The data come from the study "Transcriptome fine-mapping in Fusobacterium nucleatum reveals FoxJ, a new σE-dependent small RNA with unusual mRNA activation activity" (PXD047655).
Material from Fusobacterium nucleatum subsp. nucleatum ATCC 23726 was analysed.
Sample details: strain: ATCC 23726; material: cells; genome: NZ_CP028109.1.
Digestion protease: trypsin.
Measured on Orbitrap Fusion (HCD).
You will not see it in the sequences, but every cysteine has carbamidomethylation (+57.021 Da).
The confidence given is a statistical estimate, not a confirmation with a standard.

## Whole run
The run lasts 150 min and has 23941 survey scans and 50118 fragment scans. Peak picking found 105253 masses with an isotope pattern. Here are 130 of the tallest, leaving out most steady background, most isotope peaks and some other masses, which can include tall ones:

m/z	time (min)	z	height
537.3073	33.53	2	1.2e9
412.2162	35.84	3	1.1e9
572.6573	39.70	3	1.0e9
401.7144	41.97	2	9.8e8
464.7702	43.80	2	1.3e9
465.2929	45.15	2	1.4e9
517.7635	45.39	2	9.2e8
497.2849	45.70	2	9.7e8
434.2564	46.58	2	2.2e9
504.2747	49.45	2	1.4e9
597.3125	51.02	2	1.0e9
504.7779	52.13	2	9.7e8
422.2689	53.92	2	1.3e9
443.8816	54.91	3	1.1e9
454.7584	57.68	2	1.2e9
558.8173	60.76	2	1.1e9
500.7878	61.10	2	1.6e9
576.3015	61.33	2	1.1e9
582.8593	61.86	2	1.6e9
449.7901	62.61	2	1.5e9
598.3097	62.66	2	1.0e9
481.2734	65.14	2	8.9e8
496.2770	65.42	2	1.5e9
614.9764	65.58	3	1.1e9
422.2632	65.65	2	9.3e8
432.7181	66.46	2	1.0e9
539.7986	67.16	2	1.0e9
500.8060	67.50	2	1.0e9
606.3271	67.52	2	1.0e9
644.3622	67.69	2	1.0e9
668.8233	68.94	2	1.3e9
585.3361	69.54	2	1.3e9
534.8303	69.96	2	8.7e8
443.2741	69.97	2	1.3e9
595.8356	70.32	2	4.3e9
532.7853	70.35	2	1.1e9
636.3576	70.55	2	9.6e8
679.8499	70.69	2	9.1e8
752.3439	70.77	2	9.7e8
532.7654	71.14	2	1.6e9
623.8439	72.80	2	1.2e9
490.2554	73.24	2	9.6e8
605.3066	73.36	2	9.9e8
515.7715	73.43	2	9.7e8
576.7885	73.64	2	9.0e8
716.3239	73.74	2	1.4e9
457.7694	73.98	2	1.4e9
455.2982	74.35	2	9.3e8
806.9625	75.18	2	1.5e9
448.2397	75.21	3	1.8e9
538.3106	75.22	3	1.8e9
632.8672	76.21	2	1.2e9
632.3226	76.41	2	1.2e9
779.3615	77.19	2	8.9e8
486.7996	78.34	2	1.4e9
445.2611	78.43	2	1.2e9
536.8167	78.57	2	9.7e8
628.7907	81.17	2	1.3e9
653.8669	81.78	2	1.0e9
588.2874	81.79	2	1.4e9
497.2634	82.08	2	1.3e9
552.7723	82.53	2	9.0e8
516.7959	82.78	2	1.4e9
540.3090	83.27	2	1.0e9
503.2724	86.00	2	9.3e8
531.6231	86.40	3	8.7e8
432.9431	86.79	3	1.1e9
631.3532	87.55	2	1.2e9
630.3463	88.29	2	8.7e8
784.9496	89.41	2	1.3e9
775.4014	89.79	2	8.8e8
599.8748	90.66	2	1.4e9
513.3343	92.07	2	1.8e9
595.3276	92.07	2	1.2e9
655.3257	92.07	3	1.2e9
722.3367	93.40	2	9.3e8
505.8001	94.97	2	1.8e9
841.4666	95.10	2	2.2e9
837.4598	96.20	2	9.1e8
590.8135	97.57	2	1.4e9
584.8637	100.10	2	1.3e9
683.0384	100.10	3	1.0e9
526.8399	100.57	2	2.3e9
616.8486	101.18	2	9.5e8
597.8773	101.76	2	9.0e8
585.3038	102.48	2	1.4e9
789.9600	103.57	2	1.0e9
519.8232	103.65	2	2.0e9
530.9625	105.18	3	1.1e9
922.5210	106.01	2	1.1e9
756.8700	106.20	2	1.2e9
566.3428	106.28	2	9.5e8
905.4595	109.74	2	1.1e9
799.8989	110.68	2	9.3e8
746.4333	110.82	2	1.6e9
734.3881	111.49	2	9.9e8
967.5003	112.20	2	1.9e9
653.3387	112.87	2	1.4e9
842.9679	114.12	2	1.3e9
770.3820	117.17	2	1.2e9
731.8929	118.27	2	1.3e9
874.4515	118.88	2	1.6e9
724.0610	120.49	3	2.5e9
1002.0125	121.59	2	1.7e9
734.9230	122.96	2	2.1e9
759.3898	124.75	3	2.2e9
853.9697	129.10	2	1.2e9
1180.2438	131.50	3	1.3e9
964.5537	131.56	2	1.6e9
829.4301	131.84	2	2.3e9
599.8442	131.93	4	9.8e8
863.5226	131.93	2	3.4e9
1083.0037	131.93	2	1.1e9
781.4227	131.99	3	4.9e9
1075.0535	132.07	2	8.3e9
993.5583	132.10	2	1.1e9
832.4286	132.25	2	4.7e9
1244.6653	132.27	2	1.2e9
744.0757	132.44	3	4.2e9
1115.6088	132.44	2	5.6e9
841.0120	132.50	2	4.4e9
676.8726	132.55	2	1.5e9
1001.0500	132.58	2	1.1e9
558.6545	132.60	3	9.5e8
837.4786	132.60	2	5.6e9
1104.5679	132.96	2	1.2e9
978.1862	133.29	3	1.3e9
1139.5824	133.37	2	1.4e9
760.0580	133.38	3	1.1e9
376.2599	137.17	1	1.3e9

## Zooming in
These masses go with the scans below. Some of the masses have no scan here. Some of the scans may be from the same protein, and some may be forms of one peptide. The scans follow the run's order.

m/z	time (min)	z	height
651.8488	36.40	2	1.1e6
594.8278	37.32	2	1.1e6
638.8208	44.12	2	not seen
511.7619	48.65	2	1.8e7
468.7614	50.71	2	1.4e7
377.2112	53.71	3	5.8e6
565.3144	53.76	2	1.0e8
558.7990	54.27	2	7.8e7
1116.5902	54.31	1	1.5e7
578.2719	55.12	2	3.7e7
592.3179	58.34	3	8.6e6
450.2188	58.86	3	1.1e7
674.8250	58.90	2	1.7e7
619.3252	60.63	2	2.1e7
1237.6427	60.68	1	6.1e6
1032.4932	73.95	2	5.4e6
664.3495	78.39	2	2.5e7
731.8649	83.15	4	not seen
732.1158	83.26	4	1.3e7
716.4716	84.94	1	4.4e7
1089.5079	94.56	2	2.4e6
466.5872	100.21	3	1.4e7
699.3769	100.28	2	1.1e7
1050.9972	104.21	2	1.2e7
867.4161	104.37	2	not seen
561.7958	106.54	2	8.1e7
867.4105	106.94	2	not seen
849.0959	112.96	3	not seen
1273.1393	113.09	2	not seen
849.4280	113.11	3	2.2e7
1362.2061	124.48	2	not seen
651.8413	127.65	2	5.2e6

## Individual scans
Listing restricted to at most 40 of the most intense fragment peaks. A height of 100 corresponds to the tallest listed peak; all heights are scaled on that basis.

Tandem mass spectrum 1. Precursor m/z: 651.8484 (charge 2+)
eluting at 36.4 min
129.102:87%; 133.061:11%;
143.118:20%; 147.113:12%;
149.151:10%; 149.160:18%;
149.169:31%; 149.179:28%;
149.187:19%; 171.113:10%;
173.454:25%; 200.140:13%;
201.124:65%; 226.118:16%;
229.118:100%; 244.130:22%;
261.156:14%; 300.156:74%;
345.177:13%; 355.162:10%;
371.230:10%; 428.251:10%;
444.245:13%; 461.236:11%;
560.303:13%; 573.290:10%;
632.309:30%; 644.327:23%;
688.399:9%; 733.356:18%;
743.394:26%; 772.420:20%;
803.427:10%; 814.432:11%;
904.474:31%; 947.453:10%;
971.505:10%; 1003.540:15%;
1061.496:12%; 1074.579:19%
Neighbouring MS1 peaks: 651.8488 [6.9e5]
Marked peaks:
133.061 → y1
261.156 → y2
461.236 → y4
560.303 → y5
688.399 → y6
803.427 → y7
904.474 → y8
1003.540 → y9
1074.579 → y10
229.118 → b2
300.156 → b3
743.394 → b7
971.505 → b9
244.130 → y2-NH3
201.124 → a2
143.118 → int. AV-CO
171.113 → int. AV
200.140 → int. AK
345.177 → int. TDK
428.251 → int. KVEA
444.245 → int. VTDK
Suggested sequence: VEAVTDKVEAKN [confident, 99%]
From: Uncharacterized protein (HMPREF0397_1450, D5RE15)
Probably co-isolated: DKNDVTPEQMK/2 at m/z 652.81, with y1 147.113, y5 632.309, y6 733.356, y8 947.453, y9 1061.496

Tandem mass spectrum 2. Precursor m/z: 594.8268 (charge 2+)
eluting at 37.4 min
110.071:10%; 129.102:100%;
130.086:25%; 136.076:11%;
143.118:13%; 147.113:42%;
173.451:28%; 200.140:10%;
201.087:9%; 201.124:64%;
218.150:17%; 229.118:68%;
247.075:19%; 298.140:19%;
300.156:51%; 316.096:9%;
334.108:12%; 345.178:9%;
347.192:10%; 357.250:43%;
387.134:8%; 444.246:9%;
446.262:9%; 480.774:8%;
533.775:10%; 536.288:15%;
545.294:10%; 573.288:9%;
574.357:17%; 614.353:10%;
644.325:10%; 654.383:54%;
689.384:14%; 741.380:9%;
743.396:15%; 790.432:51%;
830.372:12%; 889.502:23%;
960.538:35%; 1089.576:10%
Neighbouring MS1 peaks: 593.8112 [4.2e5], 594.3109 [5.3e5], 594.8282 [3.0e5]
Against scan 1, this peptide measures about 114.04 Da lighter. Shared peaks include that scan's b2, b3 and b7. Moved by the same mass: that scan's y2 to 147.113 (y1 here), y4 to 347.192 (y3 here), y5 to 446.262 (y4 here), y6 to 574.357 (y5 here), y7 to 689.384 (y6 here).
Marked peaks:
147.113 → y1
218.150 → y2
347.192 → y3
446.262 → y4
574.357 → y5
689.384 → y6
790.432 → y7
889.502 → y8
960.538 → y9
480.774 → y9²⁺
1089.576 → y10
545.294 → y10²⁺
229.118 → b2
300.156 → b3
743.396 → b7
129.102 → y1-H2O
130.086 → y1-NH3
200.140 → y2-H2O
536.288 → y10-H2O²⁺
201.124 → a2
201.087 → int. EA
345.178 → int. TDK
444.246 → int. VTDK
Suggested sequence: VEAVTDKVEAK [confident, 99%]
From: Uncharacterized protein (HMPREF0397_1450, D5RE15)
Probably co-isolated: MDSAKPAEPLK/2 at m/z 593.81, with b2 247.075, b3 334.108, y3 357.250, y6 654.383, b8 830.372

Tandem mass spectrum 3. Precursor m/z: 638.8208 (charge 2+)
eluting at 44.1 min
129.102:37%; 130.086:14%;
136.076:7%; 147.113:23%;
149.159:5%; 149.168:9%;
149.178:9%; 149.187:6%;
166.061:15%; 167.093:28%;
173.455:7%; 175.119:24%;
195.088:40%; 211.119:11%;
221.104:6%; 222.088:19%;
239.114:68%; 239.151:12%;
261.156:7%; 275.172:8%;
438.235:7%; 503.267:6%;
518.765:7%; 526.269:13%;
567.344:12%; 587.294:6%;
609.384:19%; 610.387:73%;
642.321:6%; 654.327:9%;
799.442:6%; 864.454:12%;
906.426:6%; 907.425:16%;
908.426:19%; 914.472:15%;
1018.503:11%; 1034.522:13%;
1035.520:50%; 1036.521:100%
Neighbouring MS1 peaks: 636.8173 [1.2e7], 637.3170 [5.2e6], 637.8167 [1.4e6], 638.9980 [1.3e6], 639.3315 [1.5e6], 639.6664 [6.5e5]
Marked peaks:
147.113 → y1
261.156 → y3
642.321 → b6
129.102 → y1-H2O
130.086 → y1-NH3
239.151 → b2-NH3
Suggested sequence: VRVGDN(deam)CITGGK [leaning, 75%]
From: Proline--tRNA ligase (proS, Q8RIE2), if the peptide is right

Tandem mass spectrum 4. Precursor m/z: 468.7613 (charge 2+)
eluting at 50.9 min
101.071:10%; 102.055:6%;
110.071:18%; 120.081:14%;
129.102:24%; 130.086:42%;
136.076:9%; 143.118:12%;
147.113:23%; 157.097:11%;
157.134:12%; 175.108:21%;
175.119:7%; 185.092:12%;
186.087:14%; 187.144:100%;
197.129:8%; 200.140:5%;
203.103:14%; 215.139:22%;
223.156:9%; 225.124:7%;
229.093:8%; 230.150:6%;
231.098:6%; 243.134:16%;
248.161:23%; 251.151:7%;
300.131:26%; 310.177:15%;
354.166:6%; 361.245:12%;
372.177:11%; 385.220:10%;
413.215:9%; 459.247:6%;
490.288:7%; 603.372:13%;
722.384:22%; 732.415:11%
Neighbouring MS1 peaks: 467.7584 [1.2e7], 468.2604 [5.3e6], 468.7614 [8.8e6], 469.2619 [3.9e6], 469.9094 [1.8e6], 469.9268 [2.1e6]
Marked peaks:
147.113 → y1
310.177 → y2
722.384 → y6
215.139 → b2
129.102 → y1-H2O
130.086 → y1-NH3
197.129 → b2-H2O
187.144 → a2
300.131 → int. ANN
413.215 → int. LANN
136.076 → imm(Y)
Suggested sequence: TLANNIYK [fairly confident, 90%]
From: Tetratricopeptide repeat protein (HMPREF0397_0968, D5RCN3)
Probably co-isolated: TTELEITK/2 at m/z 467.76, with b2 203.103, y2 248.161, y3 361.245, y4 490.288, y5 603.372, y6 732.415

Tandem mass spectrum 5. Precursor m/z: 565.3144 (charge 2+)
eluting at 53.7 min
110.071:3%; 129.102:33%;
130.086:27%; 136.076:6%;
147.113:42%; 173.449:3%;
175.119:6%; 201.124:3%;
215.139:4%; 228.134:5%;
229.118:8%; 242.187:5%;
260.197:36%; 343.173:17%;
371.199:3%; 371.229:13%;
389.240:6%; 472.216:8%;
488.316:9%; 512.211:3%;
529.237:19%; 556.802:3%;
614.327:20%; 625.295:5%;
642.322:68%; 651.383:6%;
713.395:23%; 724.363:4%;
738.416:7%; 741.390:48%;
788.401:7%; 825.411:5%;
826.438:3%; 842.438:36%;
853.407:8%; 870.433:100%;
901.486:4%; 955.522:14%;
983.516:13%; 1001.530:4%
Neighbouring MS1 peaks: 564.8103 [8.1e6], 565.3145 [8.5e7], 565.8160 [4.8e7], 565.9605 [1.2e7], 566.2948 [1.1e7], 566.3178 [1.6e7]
Marked peaks:
147.113 → y1
260.197 → y2
389.240 → y3
343.173 → b3
472.216 → b4
529.237 → b5
642.322 → b6
741.390 → b7
371.199 → b7²⁺
870.433 → b8
983.516 → b9
129.102 → y1-H2O
130.086 → y1-NH3
242.187 → y2-H2O
371.229 → y3-H2O
512.211 → b5-NH3
625.295 → b6-NH3
724.363 → b7-NH3
853.407 → b8-NH3
614.327 → a6
713.395 → a7
842.438 → a8
955.522 → a9
556.802 → prec-NH3²⁺
201.124 → int. VE-CO
229.118 → int. VE
Suggested sequence: RADEGIVELK [confident, 99%]
From: Proline--tRNA ligase (proS, Q8RIE2)

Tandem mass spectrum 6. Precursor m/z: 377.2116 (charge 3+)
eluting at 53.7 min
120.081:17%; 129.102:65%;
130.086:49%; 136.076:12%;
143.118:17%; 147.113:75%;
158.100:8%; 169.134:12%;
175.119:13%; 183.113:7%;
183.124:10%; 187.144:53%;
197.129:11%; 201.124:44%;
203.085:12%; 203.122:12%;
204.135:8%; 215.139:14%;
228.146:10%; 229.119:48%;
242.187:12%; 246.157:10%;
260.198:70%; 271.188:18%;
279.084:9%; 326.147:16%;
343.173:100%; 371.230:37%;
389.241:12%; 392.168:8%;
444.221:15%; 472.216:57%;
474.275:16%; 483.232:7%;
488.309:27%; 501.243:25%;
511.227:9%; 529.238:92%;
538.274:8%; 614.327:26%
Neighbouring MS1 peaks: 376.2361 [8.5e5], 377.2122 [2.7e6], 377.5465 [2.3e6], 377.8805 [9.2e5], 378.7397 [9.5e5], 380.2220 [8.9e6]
The same neutral mass as scan 5, at another charge and at about the same time. Recurring here: that scan's b3, b4, b5, y1, y2 and y3.
Marked peaks:
147.113 → y1
260.198 → y2
389.241 → y3
488.309 → y4
228.146 → b2
343.173 → b3
472.216 → b4
529.238 → b5
129.102 → y1-H2O
130.086 → y1-NH3
242.187 → y2-H2O
371.230 → y3-H2O
326.147 → b3-NH3
511.227 → b5-H2O
444.221 → a4
501.243 → a5
201.124 → int. VE-CO
229.119 → int. VE
Suggested sequence: RADEGIVELK [confident, 99%]
From: Proline--tRNA ligase (proS, Q8RIE2)

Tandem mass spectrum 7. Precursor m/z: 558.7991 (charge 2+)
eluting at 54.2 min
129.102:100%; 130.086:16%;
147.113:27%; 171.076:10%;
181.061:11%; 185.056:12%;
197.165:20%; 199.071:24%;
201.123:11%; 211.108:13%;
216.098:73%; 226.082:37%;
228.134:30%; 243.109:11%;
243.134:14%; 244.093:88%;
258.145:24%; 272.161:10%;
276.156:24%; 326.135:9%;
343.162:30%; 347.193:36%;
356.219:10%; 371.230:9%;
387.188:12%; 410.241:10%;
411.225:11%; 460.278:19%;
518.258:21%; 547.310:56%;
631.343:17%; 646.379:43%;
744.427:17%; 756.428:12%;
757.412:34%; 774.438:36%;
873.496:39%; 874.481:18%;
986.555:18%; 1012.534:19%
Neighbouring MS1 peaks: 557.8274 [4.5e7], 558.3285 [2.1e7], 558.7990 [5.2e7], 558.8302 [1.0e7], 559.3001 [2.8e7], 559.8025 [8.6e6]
Marked peaks:
147.113 → y1
276.156 → y2
347.193 → y3
460.278 → y4
547.310 → y5
646.379 → y6
774.438 → y7
244.093 → b2
343.162 → b3
129.102 → y1-H2O
130.086 → y1-NH3
258.145 → y2-H2O
756.428 → y7-H2O
757.412 → y7-NH3
226.082 → b2-H2O
326.135 → b3-NH3
216.098 → a2
201.123 → int. SL
228.134 → int. VQ
272.161 → int. SLA
Suggested sequence: NEVQVSLAEK [confident, 99%]
From: Proline--tRNA ligase (proS, Q8RIE2)
Probably co-isolated: KLELLNQEK/2 at m/z 557.83, with b3 371.230, y4 518.258, y5 631.343, y6 744.427, y8 986.555

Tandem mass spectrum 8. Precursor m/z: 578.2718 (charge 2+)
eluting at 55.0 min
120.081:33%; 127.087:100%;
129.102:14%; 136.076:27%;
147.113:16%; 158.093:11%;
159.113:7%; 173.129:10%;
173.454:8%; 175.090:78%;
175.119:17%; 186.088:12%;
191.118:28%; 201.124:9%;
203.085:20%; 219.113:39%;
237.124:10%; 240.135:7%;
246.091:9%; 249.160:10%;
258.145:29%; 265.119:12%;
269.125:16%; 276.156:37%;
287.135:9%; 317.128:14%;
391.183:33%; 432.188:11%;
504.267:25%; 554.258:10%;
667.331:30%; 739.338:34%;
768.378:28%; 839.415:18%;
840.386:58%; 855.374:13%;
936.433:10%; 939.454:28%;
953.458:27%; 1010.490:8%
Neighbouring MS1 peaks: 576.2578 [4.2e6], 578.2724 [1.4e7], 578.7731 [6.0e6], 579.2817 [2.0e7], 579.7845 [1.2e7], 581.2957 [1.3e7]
Marked peaks:
147.113 → y1
276.156 → y2
391.183 → y3
504.267 → y4
667.331 → y5
768.378 → y6
839.415 → y7
953.458 → y8
203.085 → b2
317.128 → b3
129.102 → y1-H2O
258.145 → y2-H2O
936.433 → y8-NH3
175.090 → a2
158.093 → int. NA-CO
186.088 → int. NA
237.124 → int. TY-CO
246.091 → int. MN
265.119 → int. TY
269.125 → int. NAT-H2O
287.135 → int. NAT
136.076 → imm(Y)
Suggested sequence: AMNATYLDEK [confident, 99%]
From: Proline--tRNA ligase (proS, Q8RIE2)

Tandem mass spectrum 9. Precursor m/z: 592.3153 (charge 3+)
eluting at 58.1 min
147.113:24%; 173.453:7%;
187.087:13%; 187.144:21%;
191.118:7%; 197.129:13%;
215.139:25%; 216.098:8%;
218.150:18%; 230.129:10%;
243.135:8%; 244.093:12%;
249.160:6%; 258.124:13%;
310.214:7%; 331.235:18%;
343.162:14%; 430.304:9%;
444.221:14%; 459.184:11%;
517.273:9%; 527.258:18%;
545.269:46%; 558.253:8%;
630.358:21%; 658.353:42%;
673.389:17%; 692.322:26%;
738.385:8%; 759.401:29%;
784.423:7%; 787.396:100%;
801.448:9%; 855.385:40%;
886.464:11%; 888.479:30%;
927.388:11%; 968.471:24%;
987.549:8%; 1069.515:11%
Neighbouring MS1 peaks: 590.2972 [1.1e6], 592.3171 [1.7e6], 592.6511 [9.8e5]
Marked peaks:
147.113 → y1
218.150 → y2
331.235 → y3
430.304 → y4
673.389 → y6
801.448 → y7
888.479 → y8
987.549 → y9
444.221 → b4
545.269 → b5
658.353 → b6
787.396 → b7
886.464 → b8
784.423 → y7-NH3
527.258 → b5-H2O
517.273 → a5
630.358 → a6
759.401 → a7
187.144 → int. TL-CO
197.129 → int. TL-H2O
215.139 → int. TL
216.098 → int. SQ
243.135 → int. LE
244.093 → int. NE
343.162 → int. NEV
459.184 → int. SQNE
Suggested sequence: RTGETLEVSQNEVIAK with an M+1 precursor [fairly confident, 90%]
From: Proline--tRNA ligase (proS, Q8RIE2)

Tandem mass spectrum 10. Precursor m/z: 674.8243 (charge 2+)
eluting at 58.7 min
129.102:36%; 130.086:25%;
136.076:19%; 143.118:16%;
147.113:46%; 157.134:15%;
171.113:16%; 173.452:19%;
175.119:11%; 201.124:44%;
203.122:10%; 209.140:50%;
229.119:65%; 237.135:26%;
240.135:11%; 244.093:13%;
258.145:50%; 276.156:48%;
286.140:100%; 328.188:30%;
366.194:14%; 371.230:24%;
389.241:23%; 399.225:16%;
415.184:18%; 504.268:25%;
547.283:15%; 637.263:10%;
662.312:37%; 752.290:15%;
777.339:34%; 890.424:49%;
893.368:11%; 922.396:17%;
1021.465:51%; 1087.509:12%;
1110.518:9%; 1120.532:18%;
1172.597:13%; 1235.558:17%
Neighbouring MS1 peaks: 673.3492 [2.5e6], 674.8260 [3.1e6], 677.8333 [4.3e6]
Marked peaks:
147.113 → y1
276.156 → y2
547.283 → y4
662.312 → y5
777.339 → y6
890.424 → y7
1021.465 → y8
1120.532 → y9
1235.558 → y10
229.119 → b2
328.188 → b3
129.102 → y1-H2O
130.086 → y1-NH3
258.145 → y2-H2O
201.124 → a2
Suggested sequence: IDVMLDDRDEK [confident, 99%]
From: Proline--tRNA ligase (proS, Q8RIE2)

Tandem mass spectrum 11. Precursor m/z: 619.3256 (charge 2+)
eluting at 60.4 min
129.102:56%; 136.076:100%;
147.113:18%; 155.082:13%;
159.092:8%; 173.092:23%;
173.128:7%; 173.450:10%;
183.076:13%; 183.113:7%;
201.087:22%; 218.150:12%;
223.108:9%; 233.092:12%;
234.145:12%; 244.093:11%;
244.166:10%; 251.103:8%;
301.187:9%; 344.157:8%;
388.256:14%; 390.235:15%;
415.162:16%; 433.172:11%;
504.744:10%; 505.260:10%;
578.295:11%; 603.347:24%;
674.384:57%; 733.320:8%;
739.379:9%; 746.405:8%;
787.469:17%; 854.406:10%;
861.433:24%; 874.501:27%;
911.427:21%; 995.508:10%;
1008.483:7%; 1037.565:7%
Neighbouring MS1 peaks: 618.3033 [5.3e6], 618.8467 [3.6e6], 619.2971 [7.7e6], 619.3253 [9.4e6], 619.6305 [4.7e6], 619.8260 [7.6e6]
Marked peaks:
147.113 → y1
218.150 → y2
388.256 → y4
603.347 → y6
674.384 → y7
787.469 → y8
874.501 → y9
1037.565 → y10
201.087 → b2
129.102 → y1-H2O
183.076 → b2-H2O
433.172 → b4-H2O
173.092 → a2
223.108 → int. YS-CO
233.092 → int. YS-H2O
251.103 → int. YS
344.157 → int. ASQG
136.076 → imm(Y)
Suggested sequence: EAYSIASQGLAK [confident, 99%]
From: Tetratricopeptide repeat protein (HMPREF0397_0968, D5RCN3)

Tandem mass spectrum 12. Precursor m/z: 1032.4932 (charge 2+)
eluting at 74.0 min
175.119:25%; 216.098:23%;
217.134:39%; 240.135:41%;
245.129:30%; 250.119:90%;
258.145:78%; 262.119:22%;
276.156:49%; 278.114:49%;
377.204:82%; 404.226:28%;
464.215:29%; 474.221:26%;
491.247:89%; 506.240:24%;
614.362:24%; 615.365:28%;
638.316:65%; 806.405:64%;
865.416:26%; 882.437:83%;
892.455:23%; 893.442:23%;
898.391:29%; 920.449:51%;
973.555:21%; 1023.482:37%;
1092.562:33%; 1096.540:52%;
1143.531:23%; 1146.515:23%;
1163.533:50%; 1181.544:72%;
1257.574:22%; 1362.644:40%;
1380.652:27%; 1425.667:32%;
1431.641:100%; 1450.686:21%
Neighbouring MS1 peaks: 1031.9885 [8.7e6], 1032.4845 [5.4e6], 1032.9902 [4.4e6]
Marked peaks:
175.119 → y1
464.215 → b4
1380.652 → y12-H2O
Suggested sequence: YTQAISMNPNFAESYLGR with an M+2 precursor [tentative, 45%]
From: a variant or close relative of Tetratricopeptide repeat protein (HMPREF0397_0968, D5RCN3), if the peptide is right

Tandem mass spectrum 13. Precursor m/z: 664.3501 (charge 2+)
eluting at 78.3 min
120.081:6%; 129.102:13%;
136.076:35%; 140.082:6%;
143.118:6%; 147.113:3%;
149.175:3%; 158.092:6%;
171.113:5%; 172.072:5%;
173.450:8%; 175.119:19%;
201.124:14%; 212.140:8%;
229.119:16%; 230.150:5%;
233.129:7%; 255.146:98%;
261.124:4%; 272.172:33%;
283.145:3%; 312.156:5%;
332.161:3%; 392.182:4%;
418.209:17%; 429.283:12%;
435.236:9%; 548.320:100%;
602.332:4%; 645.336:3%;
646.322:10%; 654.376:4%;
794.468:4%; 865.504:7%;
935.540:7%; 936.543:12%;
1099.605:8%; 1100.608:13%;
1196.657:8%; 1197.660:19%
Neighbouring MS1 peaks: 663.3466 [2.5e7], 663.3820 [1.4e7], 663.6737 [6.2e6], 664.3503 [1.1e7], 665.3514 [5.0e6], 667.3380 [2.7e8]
Marked peaks: none made
Suggested sequence: no confident match

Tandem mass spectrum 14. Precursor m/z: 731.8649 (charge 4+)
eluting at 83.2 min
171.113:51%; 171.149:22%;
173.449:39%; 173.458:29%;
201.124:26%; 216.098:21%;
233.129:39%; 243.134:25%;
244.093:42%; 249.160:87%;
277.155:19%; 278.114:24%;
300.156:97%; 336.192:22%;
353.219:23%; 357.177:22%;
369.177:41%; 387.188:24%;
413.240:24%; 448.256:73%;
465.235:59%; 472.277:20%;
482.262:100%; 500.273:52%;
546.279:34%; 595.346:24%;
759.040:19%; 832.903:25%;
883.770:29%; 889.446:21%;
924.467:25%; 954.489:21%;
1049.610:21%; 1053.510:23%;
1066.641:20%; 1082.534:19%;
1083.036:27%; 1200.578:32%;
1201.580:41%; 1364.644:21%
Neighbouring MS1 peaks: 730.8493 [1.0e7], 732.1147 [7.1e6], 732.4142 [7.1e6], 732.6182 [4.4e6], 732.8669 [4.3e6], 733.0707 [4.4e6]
Marked peaks:
448.256 → y4
546.279 → y9²⁺
832.903 → y14²⁺
889.446 → y15²⁺
1082.534 → y18²⁺
277.155 → b2
249.160 → a2
357.177 → int. NEL
369.177 → int. EEK-H2O
387.188 → int. EEK
500.273 → int. EEKI
1083.036 → y18²⁺ isotope
Suggested sequence: IYNELQEEKIDVMLDDRDEKPGFK [fairly confident, 90%]
From: Proline--tRNA ligase (proS, Q8RIE2)

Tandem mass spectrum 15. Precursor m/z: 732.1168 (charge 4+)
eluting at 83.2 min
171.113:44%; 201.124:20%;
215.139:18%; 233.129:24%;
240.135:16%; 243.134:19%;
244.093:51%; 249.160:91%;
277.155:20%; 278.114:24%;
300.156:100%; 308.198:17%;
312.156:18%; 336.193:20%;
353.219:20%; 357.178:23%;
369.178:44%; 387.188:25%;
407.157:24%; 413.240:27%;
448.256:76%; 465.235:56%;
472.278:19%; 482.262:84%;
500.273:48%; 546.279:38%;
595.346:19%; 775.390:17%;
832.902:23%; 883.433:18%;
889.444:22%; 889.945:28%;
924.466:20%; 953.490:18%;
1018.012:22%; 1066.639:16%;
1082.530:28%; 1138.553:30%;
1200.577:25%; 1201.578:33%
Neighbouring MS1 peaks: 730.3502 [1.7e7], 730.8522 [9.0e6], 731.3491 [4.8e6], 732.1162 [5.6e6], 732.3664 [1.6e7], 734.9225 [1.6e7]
Marked peaks:
448.256 → y4
546.279 → y9²⁺
775.390 → y13²⁺
832.902 → y14²⁺
889.444 → y15²⁺
953.490 → y16²⁺
1018.012 → y17²⁺
1082.530 → y18²⁺
883.433 → y22³⁺
277.155 → b2
249.160 → a2
357.178 → int. NEL
369.178 → int. EEK-H2O
387.188 → int. EEK
407.157 → int. YNE
500.273 → int. EEKI
889.945 → y15²⁺ isotope
Suggested sequence: IYNELQEEKIDVMLDDRDEKPGFK with an M+1 precursor [leaning, 70%]; alternatively IYNELEEEKIDVMLDDRDEKPGFK [doubtful, 20%]
From: Proline--tRNA ligase (proS, Q8RIE2), if the peptide is right

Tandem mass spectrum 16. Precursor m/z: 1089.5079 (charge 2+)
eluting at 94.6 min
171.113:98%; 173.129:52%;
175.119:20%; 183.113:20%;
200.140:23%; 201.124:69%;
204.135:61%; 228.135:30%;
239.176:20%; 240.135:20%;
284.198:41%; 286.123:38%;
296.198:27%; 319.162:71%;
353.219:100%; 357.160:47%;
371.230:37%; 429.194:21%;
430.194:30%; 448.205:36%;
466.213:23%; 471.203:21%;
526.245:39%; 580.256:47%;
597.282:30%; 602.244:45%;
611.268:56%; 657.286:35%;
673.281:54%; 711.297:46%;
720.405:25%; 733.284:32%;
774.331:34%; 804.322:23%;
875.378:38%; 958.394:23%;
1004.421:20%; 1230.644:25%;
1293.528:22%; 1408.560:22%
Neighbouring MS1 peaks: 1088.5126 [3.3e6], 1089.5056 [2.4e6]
Marked peaks: none made
Suggested sequence: unidentified

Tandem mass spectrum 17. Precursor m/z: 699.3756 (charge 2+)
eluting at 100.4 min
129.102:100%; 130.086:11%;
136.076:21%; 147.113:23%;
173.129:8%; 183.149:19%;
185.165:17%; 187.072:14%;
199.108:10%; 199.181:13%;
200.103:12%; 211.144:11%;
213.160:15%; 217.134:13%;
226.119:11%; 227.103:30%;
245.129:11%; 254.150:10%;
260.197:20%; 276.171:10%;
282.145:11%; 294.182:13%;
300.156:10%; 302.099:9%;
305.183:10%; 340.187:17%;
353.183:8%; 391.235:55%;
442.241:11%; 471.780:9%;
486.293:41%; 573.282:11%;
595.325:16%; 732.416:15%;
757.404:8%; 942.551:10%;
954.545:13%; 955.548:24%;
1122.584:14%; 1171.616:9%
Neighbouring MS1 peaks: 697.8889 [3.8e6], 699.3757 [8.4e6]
Marked peaks:
147.113 → y1
294.182 → y2
391.235 → y3
595.325 → y5
1122.584 → y10
276.171 → b2
129.102 → y1-H2O
130.086 → y1-NH3
302.099 → int. DAD
Suggested sequence: FKDADLIGFPFK [fairly confident, 90%]
From: Proline--tRNA ligase (proS, Q8RIE2)
Probably co-isolated: EGLAQVVLVGNQEAIMHSAK/3 at m/z 698.71, with b2 187.072, b3 300.156, y3 305.183, y4 442.241, y5 573.282, y7 757.404

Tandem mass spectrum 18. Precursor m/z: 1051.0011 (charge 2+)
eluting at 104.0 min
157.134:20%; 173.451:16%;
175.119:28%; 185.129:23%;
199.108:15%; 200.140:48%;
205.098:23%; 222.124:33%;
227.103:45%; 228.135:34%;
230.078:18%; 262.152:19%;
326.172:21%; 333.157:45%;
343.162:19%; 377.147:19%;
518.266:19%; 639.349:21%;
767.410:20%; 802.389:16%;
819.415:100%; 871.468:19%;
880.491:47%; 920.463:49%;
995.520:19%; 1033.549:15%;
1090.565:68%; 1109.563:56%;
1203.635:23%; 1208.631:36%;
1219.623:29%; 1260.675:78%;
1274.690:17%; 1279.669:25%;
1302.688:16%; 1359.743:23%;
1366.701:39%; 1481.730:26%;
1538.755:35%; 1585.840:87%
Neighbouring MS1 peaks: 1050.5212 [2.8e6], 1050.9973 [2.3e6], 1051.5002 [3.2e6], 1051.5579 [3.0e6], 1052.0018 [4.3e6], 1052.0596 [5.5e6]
Marked peaks:
175.119 → y1
262.152 → y2
639.349 → y5
767.410 → y6
880.491 → y7
995.520 → y8
1109.563 → y9
1208.631 → y10
1279.669 → y11
1366.701 → y12
1481.730 → y13
228.135 → b2
343.162 → b3
200.140 → a2
Suggested sequence: NLDNYDSAVNDLQTYISR [confident, 99%]
From: Tetratricopeptide repeat protein (HMPREF0397_0968, D5RCN3)

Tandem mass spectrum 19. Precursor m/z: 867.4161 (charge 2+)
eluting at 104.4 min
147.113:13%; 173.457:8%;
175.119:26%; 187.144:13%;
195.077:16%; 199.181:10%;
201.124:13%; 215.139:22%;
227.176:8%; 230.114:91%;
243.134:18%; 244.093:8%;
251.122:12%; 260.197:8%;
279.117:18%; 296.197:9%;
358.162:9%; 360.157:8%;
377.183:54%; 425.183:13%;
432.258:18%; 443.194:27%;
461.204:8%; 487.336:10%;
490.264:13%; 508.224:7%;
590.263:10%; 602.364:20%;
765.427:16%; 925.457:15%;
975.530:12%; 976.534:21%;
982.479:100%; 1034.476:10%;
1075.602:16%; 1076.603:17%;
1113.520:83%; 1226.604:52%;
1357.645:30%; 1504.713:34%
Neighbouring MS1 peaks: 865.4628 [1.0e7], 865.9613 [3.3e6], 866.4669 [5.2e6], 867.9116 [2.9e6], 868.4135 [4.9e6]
Marked peaks:
175.119 → y1
432.258 → y4
602.364 → y6
765.427 → y7
925.457 → y8
982.479 → y9
1113.520 → y10
1226.604 → y11
1357.645 → y12
1504.713 → y13
230.114 → b2
377.183 → b3
508.224 → b4
360.157 → b3-NH3
201.124 → int. VT
251.122 → int. FM-CO
279.117 → int. FM
Suggested sequence: TQFMLMGCYGIGVTR [confident, 99%]
From: Proline--tRNA ligase (proS, Q8RIE2)

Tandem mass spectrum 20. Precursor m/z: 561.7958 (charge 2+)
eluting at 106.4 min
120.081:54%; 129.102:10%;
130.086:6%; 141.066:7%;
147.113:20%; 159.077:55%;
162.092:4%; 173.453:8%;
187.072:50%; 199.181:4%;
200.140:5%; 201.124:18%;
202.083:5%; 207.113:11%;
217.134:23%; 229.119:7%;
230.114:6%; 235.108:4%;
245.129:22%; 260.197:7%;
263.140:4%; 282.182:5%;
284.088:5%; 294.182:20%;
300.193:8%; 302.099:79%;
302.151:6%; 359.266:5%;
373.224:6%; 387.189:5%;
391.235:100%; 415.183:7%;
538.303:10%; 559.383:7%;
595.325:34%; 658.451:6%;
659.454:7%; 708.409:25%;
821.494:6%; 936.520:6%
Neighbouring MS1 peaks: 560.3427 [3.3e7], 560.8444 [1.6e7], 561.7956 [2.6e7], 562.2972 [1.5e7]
Compared with scan 17, the neutral mass is about 275.16 Da lighter. Recurring here: that scan's y1, y2, y3 and y5.
Marked peaks:
147.113 → y1
294.182 → y2
391.235 → y3
538.303 → y4
595.325 → y5
708.409 → y6
821.494 → y7
936.520 → y8
187.072 → b2
302.099 → b3
415.183 → b4
129.102 → y1-H2O
130.086 → y1-NH3
373.224 → y3-H2O
284.088 → b3-H2O
159.077 → a2
387.189 → a4
201.124 → int. DL-CO
217.134 → int. FP-CO
229.119 → int. DL
245.129 → int. FP
302.151 → int. GFP
120.081 → imm(F)
Suggested sequence: DADLIGFPFK [confident, 99%]
From: Proline--tRNA ligase (proS, Q8RIE2)

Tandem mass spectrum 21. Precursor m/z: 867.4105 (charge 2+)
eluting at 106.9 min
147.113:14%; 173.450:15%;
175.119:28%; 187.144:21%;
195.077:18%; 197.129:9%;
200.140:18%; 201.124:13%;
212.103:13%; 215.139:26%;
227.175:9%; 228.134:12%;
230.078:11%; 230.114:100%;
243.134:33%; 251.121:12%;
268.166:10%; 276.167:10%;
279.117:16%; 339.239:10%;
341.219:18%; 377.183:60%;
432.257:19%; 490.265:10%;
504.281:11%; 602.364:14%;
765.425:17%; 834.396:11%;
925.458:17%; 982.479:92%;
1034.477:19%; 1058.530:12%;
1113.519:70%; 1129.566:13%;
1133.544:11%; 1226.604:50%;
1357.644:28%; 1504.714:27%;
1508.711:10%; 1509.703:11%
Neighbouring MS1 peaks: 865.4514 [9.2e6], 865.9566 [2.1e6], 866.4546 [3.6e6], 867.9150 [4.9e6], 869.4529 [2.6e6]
The same precursor as scan 19, but 3 min later. Recurring here: that scan's y6, y7, y8, y9, y10, y11, y12 and y13.
Marked peaks:
175.119 → y1
276.167 → y2
432.257 → y4
602.364 → y6
765.425 → y7
925.458 → y8
982.479 → y9
1113.519 → y10
1226.604 → y11
1357.644 → y12
1504.714 → y13
230.114 → b2
377.183 → b3
212.103 → b2-H2O
201.124 → int. VT
228.134 → int. GIG
251.121 → int. FM-CO
279.117 → int. FM
Suggested sequence: TQFMLMGCYGIGVTR [confident, 99%]
From: Proline--tRNA ligase (proS, Q8RIE2)
Probably co-isolated: NDITSAVAEGSADISER/2 at m/z 867.92, with b2 230.078, y4 504.281, y8 834.396, y10 1034.477, y11 1133.544

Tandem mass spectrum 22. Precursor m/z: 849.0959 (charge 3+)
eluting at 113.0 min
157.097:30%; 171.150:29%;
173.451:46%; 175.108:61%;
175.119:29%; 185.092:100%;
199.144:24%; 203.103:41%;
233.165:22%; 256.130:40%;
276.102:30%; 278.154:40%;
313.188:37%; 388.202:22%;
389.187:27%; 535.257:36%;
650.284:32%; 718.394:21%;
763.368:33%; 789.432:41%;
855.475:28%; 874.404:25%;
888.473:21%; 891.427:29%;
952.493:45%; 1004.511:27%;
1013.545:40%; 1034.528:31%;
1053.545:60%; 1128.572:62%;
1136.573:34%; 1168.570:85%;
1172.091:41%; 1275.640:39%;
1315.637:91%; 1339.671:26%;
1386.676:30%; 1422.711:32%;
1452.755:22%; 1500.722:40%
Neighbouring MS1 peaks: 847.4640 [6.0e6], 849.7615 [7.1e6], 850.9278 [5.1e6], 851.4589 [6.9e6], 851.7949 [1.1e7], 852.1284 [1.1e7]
Marked peaks:
278.154 → y2
535.257 → y4
650.284 → y5
763.368 → y6
891.427 → y7
1004.511 → y8
888.473 → y14²⁺
1034.528 → y16²⁺
1136.573 → y18²⁺
1172.091 → y19²⁺
203.103 → b2
388.202 → y3-H2O
389.187 → y3-NH3
874.404 → y7-NH3
185.092 → b2-H2O
256.130 → b3-H2O
175.108 → a2
Suggested sequence: TTAGFYEYRPEILIQLDEQMK [confident, 99%]
From: Tetratricopeptide repeat protein (HMPREF0397_0968, D5RCN3)

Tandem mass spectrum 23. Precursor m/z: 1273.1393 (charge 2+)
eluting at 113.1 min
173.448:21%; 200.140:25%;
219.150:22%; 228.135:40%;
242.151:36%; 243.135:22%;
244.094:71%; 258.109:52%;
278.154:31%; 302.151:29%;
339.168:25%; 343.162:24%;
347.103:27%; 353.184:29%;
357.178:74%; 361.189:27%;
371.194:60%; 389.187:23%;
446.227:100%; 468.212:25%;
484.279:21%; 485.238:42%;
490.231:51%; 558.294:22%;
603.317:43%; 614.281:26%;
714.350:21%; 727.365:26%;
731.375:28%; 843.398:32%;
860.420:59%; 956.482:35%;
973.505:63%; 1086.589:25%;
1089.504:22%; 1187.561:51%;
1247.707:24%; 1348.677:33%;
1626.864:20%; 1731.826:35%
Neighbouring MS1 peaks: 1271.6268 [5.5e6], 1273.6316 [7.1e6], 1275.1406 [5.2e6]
Marked peaks:
278.154 → y2
1089.504 → b9
389.187 → y3-NH3
Suggested sequence: TTAGFYEYRPEILIQLDEQMK [tentative, 60%]
From: Tetratricopeptide repeat protein (HMPREF0397_0968, D5RCN3), if the peptide is right

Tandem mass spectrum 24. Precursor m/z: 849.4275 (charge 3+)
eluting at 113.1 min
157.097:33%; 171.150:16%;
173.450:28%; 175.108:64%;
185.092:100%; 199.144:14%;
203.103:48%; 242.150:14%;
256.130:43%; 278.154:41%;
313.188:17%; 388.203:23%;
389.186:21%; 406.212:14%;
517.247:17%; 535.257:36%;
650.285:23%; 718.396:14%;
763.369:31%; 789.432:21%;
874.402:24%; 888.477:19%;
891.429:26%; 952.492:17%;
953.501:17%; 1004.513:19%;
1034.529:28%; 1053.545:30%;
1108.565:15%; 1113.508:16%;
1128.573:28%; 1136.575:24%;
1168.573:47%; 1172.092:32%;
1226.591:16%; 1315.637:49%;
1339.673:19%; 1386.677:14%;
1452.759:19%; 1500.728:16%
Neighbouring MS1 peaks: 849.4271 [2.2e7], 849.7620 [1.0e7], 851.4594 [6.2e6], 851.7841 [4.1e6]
Marked peaks:
278.154 → y2
406.212 → y3
535.257 → y4
650.285 → y5
763.369 → y6
891.429 → y7
1004.513 → y8
888.477 → y14²⁺
1034.529 → y16²⁺
1136.575 → y18²⁺
1172.092 → y19²⁺
203.103 → b2
388.203 → y3-H2O
389.186 → y3-NH3
517.247 → y4-H2O
874.402 → y7-NH3
185.092 → b2-H2O
256.130 → b3-H2O
175.108 → a2
242.150 → int. IQ
Suggested sequence: TTAGFYEYRPEILIQLDEQMK with an M+1 precursor [confident, 99%]
From: Tetratricopeptide repeat protein (HMPREF0397_0968, D5RCN3)

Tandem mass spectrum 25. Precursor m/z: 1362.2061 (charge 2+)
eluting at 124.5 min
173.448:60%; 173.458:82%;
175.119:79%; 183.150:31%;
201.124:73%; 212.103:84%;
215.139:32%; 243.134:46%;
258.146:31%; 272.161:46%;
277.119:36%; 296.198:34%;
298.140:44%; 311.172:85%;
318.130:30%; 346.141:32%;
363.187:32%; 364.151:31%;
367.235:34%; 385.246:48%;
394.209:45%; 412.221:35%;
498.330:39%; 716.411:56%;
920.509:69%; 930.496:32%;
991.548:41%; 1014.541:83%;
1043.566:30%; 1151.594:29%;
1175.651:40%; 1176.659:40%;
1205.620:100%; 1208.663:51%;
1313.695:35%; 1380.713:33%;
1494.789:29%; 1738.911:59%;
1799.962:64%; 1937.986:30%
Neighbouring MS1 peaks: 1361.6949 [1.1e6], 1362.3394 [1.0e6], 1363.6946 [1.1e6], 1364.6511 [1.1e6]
Marked peaks:
363.187 → y3
920.509 → y8
277.119 → b2
364.151 → b3
258.146 → y2-H2O
346.141 → b3-H2O
Suggested sequence: EFSLTDLEILNDDLGKPYVVVSEK [tentative, 60%]
From: Holo-[acyl-carrier-protein] synthase (acpS, Q8RDZ7), if the peptide is right

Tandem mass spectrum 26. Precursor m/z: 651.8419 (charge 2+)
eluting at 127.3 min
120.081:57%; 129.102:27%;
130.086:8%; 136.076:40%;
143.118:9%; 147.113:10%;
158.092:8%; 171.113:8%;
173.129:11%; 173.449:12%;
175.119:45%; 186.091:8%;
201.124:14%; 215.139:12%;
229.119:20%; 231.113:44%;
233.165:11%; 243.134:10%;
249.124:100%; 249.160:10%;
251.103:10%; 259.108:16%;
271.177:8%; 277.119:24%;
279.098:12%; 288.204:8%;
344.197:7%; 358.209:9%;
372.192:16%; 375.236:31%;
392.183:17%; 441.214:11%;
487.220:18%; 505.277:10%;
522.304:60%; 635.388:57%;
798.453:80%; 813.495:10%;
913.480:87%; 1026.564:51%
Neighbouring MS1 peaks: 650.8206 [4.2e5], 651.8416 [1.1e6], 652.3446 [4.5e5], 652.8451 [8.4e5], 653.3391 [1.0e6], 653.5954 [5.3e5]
Marked peaks:
175.119 → y1
288.204 → y2
375.236 → y3
522.304 → y4
635.388 → y5
798.453 → y6
913.480 → y7
1026.564 → y8
277.119 → b2
158.092 → y1-NH3
271.177 → y2-NH3
358.209 → y3-NH3
505.277 → y4-NH3
259.108 → b2-H2O
372.192 → b3-H2O
487.220 → b4-H2O
249.124 → a2
173.129 → int. SI-CO
201.124 → int. SI
229.119 → int. LD
251.103 → int. DY-CO
279.098 → int. DY
392.183 → int. LDY
120.081 → imm(F)
136.076 → imm(Y)
Suggested sequence: EFLDYLFSIR [confident, 99%]
From: DNA alkylation repair protein (HMPREF0397_1365, D5RDT0)

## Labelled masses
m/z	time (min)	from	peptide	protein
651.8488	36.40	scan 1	VEAVTDKVEAKN	Uncharacterized protein (D5RE15)
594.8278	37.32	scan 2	VEAVTDKVEAK	Uncharacterized protein (D5RE15)
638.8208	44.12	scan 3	VRVGDN(deam)CITGGK (uncertain)	proS, if the peptide is right
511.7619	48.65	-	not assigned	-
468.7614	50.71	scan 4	TLANNIYK	Tetratricopeptide repeat protein (D5RCN3)
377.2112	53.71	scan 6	RADEGIVELK	proS
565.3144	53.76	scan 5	RADEGIVELK	proS
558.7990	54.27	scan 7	NEVQVSLAEK	proS
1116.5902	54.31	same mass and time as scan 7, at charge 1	NEVQVSLAEK	proS
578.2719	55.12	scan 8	AMNATYLDEK	proS
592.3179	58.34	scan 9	RTGETLEVSQNEVIAK with an M+1 precursor	proS
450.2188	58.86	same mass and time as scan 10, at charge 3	IDVMLDDRDEK	proS
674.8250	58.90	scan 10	IDVMLDDRDEK	proS
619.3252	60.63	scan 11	EAYSIASQGLAK	Tetratricopeptide repeat protein (D5RCN3)
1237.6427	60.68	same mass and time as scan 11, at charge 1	EAYSIASQGLAK	Tetratricopeptide repeat protein (D5RCN3)
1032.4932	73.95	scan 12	YTQAISMNPNFAESYLGR with an M+2 precursor (only a guess)	a variant or close relative of Tetratricopeptide repeat protein (D5RCN3), if the peptide is right
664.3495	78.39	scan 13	not assigned	-
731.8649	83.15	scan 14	IYNELQEEKIDVMLDDRDEKPGFK	proS
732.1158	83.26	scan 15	IYNELQEEKIDVMLDDRDEKPGFK with an M+1 precursor (uncertain)	proS, if the peptide is right
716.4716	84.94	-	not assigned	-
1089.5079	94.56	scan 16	not assigned	-
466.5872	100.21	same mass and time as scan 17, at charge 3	FKDADLIGFPFK	proS
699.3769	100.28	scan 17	FKDADLIGFPFK	proS
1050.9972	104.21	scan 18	NLDNYDSAVNDLQTYISR	Tetratricopeptide repeat protein (D5RCN3)
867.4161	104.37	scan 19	TQFMLMGCYGIGVTR	proS
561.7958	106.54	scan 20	DADLIGFPFK	proS
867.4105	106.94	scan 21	TQFMLMGCYGIGVTR	proS
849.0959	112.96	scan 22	TTAGFYEYRPEILIQLDEQMK	Tetratricopeptide repeat protein (D5RCN3)
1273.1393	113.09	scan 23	TTAGFYEYRPEILIQLDEQMK (uncertain)	Tetratricopeptide repeat protein (D5RCN3), if the peptide is right
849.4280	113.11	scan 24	TTAGFYEYRPEILIQLDEQMK with an M+1 precursor	Tetratricopeptide repeat protein (D5RCN3)
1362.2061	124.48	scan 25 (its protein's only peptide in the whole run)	EFSLTDLEILNDDLGKPYVVVSEK (uncertain)	acpS, if the peptide is right (rests on one peptide)
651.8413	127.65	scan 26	EFLDYLFSIR	DNA alkylation repair protein (D5RDT0)

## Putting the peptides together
- Scans 1 and 2: 2 peptides of Uncharacterized protein (HMPREF0397_1450, D5RE15). These scans cover residues 105-116 of its 116 residues.
- Scans 4, 11, 18, 22 and 24: 4 peptides of Tetratricopeptide repeat protein (HMPREF0397_0968, D5RCN3). These scans cover residues 55-75, 180-197, 219-230 and 239-246 of its 250 residues. Scans 12 and 23 may belong here too.
- Scans 5, 6, 7, 8, 9, 10, 14, 17, 19, 20 and 21: 9 peptides of Proline--tRNA ligase (proS, Q8RIE2). These scans cover residues 420-429, 432-446, 481-526, 532-541 and 544-559 of its 567 residues. Scans 3 and 15 may belong here too.